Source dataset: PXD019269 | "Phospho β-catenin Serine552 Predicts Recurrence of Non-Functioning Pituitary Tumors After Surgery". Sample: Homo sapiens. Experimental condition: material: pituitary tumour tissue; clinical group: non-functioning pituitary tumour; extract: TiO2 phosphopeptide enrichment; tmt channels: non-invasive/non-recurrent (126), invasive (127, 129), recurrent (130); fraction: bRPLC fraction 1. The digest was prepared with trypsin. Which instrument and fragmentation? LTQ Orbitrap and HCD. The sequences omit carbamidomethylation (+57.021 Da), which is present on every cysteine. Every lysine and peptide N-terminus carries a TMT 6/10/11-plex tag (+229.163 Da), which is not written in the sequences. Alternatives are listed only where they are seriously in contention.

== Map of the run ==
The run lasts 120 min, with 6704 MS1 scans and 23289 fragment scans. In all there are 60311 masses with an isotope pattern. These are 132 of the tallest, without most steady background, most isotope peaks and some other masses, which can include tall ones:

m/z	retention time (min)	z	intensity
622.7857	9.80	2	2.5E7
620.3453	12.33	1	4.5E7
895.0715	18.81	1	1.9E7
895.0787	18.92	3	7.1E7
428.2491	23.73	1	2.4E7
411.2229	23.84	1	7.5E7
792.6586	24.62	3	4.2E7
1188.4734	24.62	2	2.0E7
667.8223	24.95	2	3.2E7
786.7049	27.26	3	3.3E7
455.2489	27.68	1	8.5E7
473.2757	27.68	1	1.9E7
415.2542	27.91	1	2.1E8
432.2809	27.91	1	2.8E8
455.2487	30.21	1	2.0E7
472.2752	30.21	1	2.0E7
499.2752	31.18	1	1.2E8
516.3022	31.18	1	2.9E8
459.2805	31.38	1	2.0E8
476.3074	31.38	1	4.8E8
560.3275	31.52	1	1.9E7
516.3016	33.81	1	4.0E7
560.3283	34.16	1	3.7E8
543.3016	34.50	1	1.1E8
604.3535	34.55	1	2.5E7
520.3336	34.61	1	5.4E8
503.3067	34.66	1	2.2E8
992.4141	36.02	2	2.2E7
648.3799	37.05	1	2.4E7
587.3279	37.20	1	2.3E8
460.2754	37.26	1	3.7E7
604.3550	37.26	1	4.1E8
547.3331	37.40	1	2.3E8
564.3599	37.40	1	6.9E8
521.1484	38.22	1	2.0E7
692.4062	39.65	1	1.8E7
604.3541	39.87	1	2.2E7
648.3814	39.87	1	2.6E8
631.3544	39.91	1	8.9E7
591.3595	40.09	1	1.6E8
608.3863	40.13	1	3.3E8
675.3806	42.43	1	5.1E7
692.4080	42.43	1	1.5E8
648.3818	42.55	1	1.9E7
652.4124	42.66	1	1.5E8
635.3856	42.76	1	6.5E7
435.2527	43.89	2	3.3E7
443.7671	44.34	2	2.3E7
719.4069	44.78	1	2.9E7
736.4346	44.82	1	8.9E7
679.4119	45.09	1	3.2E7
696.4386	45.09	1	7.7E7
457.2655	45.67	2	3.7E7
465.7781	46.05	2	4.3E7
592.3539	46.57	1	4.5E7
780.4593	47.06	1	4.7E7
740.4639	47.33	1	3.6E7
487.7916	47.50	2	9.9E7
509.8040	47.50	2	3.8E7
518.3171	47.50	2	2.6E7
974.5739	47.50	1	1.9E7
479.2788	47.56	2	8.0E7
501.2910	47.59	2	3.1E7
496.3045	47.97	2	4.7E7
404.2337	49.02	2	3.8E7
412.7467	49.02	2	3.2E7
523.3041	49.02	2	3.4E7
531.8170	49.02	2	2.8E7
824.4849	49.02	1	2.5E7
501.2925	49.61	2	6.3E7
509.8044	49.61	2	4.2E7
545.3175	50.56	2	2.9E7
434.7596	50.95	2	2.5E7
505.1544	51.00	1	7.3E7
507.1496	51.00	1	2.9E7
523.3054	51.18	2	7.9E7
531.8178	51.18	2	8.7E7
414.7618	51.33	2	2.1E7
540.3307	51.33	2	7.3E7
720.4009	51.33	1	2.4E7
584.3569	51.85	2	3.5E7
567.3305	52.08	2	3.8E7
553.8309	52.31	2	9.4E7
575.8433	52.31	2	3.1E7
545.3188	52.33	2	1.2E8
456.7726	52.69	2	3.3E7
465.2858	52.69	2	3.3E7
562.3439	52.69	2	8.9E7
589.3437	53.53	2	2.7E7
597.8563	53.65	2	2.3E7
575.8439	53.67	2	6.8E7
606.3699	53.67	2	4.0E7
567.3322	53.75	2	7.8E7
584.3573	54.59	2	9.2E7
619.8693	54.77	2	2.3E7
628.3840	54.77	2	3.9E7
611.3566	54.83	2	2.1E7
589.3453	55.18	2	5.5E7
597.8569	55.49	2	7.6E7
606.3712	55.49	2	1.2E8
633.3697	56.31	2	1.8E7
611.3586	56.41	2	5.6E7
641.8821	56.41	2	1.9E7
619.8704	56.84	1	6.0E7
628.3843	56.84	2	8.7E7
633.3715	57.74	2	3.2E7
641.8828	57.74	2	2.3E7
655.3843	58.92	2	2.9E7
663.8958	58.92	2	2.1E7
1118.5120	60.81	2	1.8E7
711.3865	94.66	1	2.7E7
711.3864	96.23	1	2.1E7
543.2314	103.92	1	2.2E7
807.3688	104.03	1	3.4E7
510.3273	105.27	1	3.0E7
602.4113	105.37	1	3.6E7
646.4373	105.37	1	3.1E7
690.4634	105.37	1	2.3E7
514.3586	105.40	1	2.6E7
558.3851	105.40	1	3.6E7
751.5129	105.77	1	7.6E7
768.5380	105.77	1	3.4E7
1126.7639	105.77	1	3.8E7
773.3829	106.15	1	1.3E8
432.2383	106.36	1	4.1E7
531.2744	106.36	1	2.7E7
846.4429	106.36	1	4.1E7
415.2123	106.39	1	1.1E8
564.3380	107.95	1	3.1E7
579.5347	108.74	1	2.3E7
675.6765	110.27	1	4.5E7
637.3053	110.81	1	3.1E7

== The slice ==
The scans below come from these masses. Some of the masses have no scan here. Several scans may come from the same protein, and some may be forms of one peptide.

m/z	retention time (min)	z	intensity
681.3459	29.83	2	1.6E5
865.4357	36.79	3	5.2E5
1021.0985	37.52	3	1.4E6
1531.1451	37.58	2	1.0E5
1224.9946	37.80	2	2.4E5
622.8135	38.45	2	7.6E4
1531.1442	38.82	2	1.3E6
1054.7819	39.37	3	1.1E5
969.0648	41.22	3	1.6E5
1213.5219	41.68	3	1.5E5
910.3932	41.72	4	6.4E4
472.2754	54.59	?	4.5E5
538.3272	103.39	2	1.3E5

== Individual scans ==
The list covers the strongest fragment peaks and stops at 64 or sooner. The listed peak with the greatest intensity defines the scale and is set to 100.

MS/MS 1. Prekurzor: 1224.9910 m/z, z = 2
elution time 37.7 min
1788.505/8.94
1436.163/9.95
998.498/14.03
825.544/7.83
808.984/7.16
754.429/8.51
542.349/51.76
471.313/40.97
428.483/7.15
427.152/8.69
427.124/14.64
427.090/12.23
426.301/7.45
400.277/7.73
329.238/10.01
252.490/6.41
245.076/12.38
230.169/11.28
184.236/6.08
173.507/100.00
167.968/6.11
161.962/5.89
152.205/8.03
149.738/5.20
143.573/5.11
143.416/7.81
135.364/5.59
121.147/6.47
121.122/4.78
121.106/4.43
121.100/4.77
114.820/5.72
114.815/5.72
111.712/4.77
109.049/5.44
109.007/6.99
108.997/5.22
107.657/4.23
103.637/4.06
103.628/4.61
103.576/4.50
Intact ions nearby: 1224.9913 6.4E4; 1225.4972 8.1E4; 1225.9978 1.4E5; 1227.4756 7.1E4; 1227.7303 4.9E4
Labelled peaks:
- intact tag, 230.169
- y2-17, 245.076
- b1, 329.238
- b2, 400.277
- b3, 471.313
- b4, 542.349
- b6, 754.429
- b8, 998.498
Leading candidate: VAAAPDEDLDGDDEDDAEDEN, 0.80

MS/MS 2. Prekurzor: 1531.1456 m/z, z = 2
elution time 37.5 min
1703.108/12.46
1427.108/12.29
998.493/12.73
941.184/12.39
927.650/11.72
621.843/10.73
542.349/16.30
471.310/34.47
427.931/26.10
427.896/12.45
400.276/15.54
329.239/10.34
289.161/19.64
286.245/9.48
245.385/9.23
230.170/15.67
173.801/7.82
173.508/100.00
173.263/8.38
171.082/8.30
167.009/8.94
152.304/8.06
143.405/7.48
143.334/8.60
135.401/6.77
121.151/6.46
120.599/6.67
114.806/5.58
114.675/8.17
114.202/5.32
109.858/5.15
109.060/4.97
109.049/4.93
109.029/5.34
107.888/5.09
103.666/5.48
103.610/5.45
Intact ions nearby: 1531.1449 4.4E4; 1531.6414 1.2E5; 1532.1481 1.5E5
Labelled peaks:
- intact tag, 230.170
- y2, 289.161
- b1, 329.239
- b2, 400.276
- b3, 471.310
- b4, 542.349
- b8, 998.493
Leading candidate: VAAAPDEDLDGDDEDDAEDENNIDNR, 0.60

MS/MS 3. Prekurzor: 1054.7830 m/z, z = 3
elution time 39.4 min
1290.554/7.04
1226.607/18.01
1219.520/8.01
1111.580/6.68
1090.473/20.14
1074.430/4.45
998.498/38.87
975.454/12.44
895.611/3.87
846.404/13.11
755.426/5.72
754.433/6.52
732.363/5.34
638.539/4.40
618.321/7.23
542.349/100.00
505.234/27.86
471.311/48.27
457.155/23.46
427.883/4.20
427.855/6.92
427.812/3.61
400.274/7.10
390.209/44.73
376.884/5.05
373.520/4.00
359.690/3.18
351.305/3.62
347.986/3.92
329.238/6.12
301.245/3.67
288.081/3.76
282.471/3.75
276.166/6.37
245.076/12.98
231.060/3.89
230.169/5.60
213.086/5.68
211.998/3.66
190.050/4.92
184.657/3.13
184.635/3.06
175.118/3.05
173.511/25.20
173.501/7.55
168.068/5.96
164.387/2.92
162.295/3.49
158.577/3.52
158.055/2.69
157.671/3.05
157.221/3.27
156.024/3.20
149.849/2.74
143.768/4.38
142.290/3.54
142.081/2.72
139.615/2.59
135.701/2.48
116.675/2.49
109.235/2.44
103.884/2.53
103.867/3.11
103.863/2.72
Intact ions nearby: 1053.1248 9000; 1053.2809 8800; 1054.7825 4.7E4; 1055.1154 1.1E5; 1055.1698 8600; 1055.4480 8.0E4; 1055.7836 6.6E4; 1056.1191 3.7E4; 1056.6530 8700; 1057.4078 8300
Labelled peaks:
- int PD, 213.086
- intact tag, 230.169
- int DD, 231.060
- int DE, 245.076
- y2, 276.166
- int DGD, 288.081
- a1, 301.245
- b1, 329.238
- y3, 390.209
- b2, 400.274
- int PDED, 457.155
- b3, 471.311
- y4, 505.234
- b4, 542.349
- y5, 618.321
- y6, 732.363
- b6, 754.433
- y7, 846.404
- y8, 975.454
- b8, 998.498
- y9, 1090.473
- b9, 1111.580
- y10, 1219.520
- b10, 1226.607
- y11, 1290.554
Leading candidate: VAAAPDEDLDGDDEDDAEDENNIDNRT, 0.99

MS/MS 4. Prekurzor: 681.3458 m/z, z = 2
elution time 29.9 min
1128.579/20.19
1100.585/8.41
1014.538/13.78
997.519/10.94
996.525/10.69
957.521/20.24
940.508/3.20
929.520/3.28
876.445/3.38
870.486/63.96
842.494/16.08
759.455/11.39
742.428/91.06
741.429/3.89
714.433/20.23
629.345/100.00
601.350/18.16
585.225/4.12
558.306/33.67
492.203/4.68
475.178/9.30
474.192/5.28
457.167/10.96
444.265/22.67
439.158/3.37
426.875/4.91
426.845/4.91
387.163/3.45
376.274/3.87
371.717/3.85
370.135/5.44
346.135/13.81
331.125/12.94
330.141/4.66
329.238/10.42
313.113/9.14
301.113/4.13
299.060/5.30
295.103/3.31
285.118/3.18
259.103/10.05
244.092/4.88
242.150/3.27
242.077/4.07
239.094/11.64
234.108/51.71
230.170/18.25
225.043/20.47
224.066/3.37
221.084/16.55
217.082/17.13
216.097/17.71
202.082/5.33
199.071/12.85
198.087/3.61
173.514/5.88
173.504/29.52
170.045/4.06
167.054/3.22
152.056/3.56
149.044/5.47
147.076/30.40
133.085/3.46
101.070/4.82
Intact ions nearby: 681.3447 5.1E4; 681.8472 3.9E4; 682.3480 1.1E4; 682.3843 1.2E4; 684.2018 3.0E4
Labelled peaks:
- immonium Q, 101.070
- y1, 147.076
- int NS, 202.082
- y2-18, 216.097
- y2-17, 217.082
- intact tag, 230.170
- y2, 234.108
- int LQ, 242.150
- int SGN, 259.103
- int DNA, 301.113
- b1, 329.238
- y3-18, 330.141
- y3-17, 331.125
- int SGNS, 346.135
- y4-18, 387.163
- b2, 444.265
- y5-18, 474.192
- y5-17, 475.178
- y5, 492.203
- b3, 558.306
- a4, 601.350
- b4, 629.345
- a5, 714.433
- b5, 742.428
- a6, 842.494
- b6, 870.486
- a7, 929.520
- b7, 957.521
- b8-18, 996.525
- b8-17, 997.519
- b8, 1014.538
- a9, 1100.585
- b9, 1128.579
Leading candidate: VDNALQSGNSQ, 0.99

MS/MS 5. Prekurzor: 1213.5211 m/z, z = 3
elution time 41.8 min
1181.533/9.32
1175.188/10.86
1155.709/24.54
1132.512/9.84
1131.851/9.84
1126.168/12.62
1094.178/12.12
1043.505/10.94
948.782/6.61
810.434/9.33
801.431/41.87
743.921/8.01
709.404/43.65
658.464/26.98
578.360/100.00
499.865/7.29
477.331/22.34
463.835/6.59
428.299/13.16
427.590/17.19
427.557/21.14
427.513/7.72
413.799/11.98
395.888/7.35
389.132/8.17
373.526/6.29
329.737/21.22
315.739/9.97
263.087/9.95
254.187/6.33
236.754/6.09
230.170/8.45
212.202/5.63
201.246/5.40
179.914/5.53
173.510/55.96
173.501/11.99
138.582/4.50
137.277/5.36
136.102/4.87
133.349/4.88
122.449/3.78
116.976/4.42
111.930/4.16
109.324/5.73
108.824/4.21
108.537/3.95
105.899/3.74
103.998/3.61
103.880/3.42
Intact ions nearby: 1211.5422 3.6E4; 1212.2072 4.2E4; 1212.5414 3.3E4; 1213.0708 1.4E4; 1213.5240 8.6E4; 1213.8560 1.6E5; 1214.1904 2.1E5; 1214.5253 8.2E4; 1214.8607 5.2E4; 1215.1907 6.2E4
Labelled peaks:
- intact tag, 230.170
- y2, 263.087
- b2(2+), 329.737
- int GTDD, 389.132
- b5(2+), 477.331
- b7(2+), 578.360
- b2, 658.464
- b9(2+), 709.404
- b10-98(2+), 743.921
- b11-98(2+), 801.431
- b7, 1155.709
Leading candidate: AKPVVSDFDS[Phospho]DEEQDEREQSEGSGTDDE, 0.40; or AKPVVSDFDSDEEQDEREQS[Phospho]EGSGTDDE, 0.20; or AKPVVSDFDSDEEQDEREQSEGS[Phospho]GTDDE, 0.20; or AKPVVSDFDSDEEQDEREQSEGSGT[Phospho]DDE, 0.10
Same sequence; the site is what is uncertain.

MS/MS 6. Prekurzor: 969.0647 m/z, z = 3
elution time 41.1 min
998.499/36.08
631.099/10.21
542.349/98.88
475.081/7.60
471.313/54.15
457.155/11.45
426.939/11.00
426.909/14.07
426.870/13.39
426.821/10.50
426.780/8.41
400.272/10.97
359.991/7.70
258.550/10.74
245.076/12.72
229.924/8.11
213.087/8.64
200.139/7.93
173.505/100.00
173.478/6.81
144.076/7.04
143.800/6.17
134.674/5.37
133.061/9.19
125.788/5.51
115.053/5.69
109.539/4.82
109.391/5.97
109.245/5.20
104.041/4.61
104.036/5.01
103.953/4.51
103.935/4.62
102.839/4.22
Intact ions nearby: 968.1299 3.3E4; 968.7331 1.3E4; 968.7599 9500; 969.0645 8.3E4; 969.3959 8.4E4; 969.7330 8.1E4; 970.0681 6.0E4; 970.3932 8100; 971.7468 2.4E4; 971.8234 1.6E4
Compared with scan 3, this peptide measures about 257.15 Da lighter. Recurring here: that scan's b2, b3, b4 and b8.
Labelled peaks:
- y1, 133.061
- b2, 400.272
- int PDED, 457.155
- b3, 471.313
- b4, 542.349
- b8, 998.499
Leading candidate: VAAAPDEDLDGDDEDDAEDENNIDN, 0.60

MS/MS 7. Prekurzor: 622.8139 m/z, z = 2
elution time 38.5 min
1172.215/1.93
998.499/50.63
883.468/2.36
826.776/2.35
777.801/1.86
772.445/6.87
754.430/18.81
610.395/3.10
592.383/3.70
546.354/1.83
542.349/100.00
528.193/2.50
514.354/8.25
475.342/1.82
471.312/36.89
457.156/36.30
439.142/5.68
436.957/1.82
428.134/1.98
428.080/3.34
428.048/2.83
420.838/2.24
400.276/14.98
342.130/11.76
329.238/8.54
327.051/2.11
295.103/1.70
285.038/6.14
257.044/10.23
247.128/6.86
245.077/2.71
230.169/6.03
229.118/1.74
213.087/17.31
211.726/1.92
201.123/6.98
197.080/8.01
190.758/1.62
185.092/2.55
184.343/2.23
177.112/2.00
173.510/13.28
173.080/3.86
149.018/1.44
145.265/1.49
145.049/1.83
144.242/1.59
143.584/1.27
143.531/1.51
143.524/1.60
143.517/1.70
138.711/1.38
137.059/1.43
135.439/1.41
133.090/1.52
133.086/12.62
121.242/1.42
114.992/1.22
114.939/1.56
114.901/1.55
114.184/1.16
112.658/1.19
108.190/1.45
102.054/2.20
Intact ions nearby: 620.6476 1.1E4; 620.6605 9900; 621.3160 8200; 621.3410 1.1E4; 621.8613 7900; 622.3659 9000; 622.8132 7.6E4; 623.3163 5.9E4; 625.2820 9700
Compared with scan 3, this peptide measures about 1917.71 Da lighter. The peaks in common include that scan's b1, b2, b3, b4, b6 and b8.
Labelled peaks:
- immonium E, 102.054
- int PD-28, 185.092
- int PD, 213.087
- y2-18, 229.118
- intact tag, 230.169
- int DE, 245.077
- y2, 247.128
- b1, 329.238
- int PDE, 342.130
- b2, 400.276
- int PDED, 457.156
- b3, 471.312
- a4, 514.354
- b4, 542.349
- b6, 754.430
- b7, 883.468
- b8, 998.499
Leading candidate: VAAAPDEDLD, 0.99

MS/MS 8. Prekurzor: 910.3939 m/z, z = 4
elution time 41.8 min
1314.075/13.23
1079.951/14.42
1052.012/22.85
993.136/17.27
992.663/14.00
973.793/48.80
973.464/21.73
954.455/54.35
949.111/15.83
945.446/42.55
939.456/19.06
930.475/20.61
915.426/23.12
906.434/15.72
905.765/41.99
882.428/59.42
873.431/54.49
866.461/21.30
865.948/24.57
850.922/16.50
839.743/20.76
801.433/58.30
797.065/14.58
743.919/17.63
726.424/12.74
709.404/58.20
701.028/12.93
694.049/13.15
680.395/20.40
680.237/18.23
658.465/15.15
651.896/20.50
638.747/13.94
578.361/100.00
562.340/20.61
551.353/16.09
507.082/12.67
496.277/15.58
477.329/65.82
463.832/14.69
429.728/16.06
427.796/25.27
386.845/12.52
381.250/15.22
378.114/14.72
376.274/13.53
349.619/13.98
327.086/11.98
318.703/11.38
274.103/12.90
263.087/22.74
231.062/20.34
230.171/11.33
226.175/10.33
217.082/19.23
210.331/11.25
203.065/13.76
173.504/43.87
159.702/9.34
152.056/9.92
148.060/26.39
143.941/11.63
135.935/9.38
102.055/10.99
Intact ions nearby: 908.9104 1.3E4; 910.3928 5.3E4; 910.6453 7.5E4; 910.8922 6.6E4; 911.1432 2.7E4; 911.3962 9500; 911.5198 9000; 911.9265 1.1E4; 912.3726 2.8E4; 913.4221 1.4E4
Labelled peaks:
- immonium E, 102.055
- y1, 148.060
- intact tag, 230.171
- y2, 263.087
- int SEG, 274.103
- y3, 378.114
- b4(2+), 427.796
- b5(2+), 477.329
- b7(2+), 578.361
- b8(2+), 651.896
- b2, 658.465
- y7, 680.237
- b9(2+), 709.404
- b10-98(2+), 743.919
- b11-98(2+), 801.433
- b12-98(2+), 865.948
- b12-17(2+), 906.434
- b13-98(2+), 930.475
- b15-98(2+), 1052.012
Leading candidate: AKPVVSDFDS[Phospho]DEEQDEREQSEGSGTDDE, 0.98

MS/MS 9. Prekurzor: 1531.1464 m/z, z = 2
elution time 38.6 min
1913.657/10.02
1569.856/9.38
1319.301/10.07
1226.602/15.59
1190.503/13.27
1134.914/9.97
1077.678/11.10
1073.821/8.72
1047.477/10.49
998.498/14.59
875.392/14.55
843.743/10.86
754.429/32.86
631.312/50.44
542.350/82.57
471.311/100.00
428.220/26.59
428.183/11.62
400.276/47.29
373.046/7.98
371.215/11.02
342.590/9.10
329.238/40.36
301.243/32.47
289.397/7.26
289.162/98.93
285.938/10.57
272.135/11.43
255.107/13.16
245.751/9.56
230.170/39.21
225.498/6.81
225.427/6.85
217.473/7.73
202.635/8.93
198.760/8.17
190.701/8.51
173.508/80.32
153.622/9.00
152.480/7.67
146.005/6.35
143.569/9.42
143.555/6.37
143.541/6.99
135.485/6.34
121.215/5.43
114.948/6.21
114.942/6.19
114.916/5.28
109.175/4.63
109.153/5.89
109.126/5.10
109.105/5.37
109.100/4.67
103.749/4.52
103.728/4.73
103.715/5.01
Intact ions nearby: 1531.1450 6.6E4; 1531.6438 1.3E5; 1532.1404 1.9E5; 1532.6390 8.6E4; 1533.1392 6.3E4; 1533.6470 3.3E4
Against scan 3, this peptide measures about 101.05 Da lighter. Recurring here: scan 3's b1, b2, b3, b4, b6, b8 and b10. Shifted by that mass: scan 3's y3 to 289.162 (y2 here), y6 to 631.312 (y5 here).
Labelled peaks:
- intact tag, 230.170
- y2-17, 272.135
- y2, 289.162
- a1, 301.243
- b1, 329.238
- b2, 400.276
- b3, 471.311
- b4, 542.350
- y5, 631.312
- b6, 754.429
- b8, 998.498
- b10, 1226.602
Leading candidate: VAAAPDEDLDGDDEDDAEDENNIDNR, 0.90

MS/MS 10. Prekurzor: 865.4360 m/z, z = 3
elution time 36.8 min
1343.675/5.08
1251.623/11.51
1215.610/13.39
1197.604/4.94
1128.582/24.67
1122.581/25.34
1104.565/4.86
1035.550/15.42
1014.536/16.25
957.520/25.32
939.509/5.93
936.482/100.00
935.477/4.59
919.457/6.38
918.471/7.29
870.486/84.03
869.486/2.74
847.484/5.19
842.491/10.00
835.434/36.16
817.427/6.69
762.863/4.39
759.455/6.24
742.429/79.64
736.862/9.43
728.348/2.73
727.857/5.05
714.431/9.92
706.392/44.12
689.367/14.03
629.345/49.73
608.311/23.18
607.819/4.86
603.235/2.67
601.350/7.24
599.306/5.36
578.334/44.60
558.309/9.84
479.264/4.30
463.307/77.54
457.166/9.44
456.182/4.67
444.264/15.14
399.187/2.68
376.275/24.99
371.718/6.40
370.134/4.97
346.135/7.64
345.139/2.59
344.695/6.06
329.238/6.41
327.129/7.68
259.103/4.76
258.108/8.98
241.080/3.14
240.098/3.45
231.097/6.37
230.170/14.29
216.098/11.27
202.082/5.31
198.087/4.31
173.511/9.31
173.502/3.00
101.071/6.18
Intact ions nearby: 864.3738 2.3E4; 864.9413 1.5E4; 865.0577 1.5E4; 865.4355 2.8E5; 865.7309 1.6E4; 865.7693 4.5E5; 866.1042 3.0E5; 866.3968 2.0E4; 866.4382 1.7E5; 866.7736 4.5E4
Compared with scan 4, this peptide measures about 1232.61 Da heavier. Shared peaks include scan 4's b2, b3, b4, b5, b6, b7, b8 and b9.
Labelled peaks:
- immonium Q, 101.071
- int QS-18, 198.087
- int NS, 202.082
- int QS, 216.098
- intact tag, 230.170
- int TE, 231.097
- int QE-18, 240.098
- int QE, 258.108
- int SGN, 259.103
- int SQE-18, 327.129
- b1, 329.238
- y4-18(2+), 344.695
- int SQE, 345.139
- int SGNS, 346.135
- y1, 376.275
- b2, 444.264
- y2, 463.307
- b3, 558.309
- y3, 578.334
- a4, 601.350
- b4, 629.345
- y4-17, 689.367
- y4, 706.392
- a5, 714.431
- b5, 742.429
- y5-18, 817.427
- y5, 835.434
- a6, 842.491
- b6, 870.486
- y6-18, 918.471
- y6-17, 919.457
- y6, 936.482
- b7-18, 939.509
- b7, 957.520
- b8, 1014.536
- y7, 1035.550
- y8-18, 1104.565
- y8, 1122.581
- b9, 1128.582
- b10-18, 1197.604
- b10, 1215.610
- y9, 1251.623
- b11, 1343.675
Leading candidate: VDNALQSGNSQESVTEQDSK, 0.99

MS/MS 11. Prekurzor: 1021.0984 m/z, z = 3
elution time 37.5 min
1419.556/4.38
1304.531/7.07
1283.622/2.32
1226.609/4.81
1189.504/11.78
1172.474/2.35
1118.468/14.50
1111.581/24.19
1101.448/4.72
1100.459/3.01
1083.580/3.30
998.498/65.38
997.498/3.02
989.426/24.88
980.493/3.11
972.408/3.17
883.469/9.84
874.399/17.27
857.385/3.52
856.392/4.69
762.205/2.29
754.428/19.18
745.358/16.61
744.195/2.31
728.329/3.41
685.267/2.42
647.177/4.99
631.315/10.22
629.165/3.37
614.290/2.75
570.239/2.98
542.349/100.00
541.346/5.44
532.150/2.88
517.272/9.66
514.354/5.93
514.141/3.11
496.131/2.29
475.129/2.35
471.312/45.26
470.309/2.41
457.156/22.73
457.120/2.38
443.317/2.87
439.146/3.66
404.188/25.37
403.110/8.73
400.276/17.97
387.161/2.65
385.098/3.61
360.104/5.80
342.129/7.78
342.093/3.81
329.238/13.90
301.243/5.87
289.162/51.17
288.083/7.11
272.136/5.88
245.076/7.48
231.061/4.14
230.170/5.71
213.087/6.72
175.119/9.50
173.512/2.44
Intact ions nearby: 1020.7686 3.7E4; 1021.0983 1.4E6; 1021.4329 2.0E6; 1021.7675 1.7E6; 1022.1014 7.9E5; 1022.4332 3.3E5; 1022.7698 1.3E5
Same neutral mass as scan 9, in a different charge state. Shared peaks include that scan's b2, b3, b4, b6, b8, b10, y2 and y5.
Labelled peaks:
- y1, 175.119
- int PD, 213.087
- intact tag, 230.170
- int DD, 231.061
- int DE, 245.076
- y2-17, 272.136
- int DGD, 288.083
- y2, 289.162
- a1, 301.243
- b1, 329.238
- int DED-18, 342.093
- int PDE, 342.129
- int DED, 360.104
- y3-17, 387.161
- b2, 400.276
- int DGDD, 403.110
- y3, 404.188
- a3, 443.317
- int PDED, 457.156
- b3, 471.312
- int DDED, 475.129
- a4, 514.354
- y4, 517.272
- b4, 542.349
- int PDEDL, 570.239
- y5-17, 614.290
- y5, 631.315
- int PDEDLD, 685.267
- y6-17, 728.329
- y6, 745.358
- b6, 754.428
- y7-18, 856.392
- y7, 874.399
- b7, 883.469
- y8-17, 972.408
- b8-18, 980.493
- y8, 989.426
- b8, 998.498
- a9, 1083.580
- y9-18, 1100.459
- y9-17, 1101.448
- b9, 1111.581
- y9, 1118.468
- y10-17, 1172.474
- y10, 1189.504
- b10, 1226.609
- b11, 1283.622
- y11, 1304.531
- y12, 1419.556
Leading candidate: VAAAPDEDLDGDDEDDAEDENNIDNR, 0.99

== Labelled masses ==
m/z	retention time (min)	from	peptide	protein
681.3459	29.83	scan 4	VDNALQSGNSQ	IGKC (or a close relative)
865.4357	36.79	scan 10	VDNALQSGNSQESVTEQDSK	IGKC (or a close relative)
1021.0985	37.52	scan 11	VAAAPDEDLDGDDEDDAEDENNIDNR	GON7
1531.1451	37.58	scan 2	VAAAPDEDLDGDDEDDAEDENNIDNR (uncertain)	GON7, if the peptide is right
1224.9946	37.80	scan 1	VAAAPDEDLDGDDEDDAEDEN (uncertain)	GON7, if the peptide is right
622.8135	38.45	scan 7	VAAAPDEDLD	GON7
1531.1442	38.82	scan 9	VAAAPDEDLDGDDEDDAEDENNIDNR	GON7
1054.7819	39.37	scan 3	VAAAPDEDLDGDDEDDAEDENNIDNRT	GON7
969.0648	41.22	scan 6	VAAAPDEDLDGDDEDDAEDENNIDN (uncertain)	GON7, if the peptide is right
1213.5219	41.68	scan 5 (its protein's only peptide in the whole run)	AKPVVSDFDS[Phospho]DEEQDEREQSEGSGTDDE (site uncertain)	SMARCA2 (rests on one peptide)
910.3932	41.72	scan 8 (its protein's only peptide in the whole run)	AKPVVSDFDS[Phospho]DEEQDEREQSEGSGTDDE	SMARCA2 (rests on one peptide)
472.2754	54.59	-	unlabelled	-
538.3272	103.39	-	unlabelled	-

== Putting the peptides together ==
- Scans 3, 7, 9 and 11: 3 peptides of EKC/KEOPS complex subunit GON7 (GON7, Q9BXV9). These scans cover residues 60-86 of its 100 residues. Scans 1, 2 and 6 may belong here too.
- Scans 4 and 10: 2 peptides of Immunoglobulin kappa constant (IGKC, P01834). These scans cover residues 43-62 of its 107 residues. Each could also come from a close relative.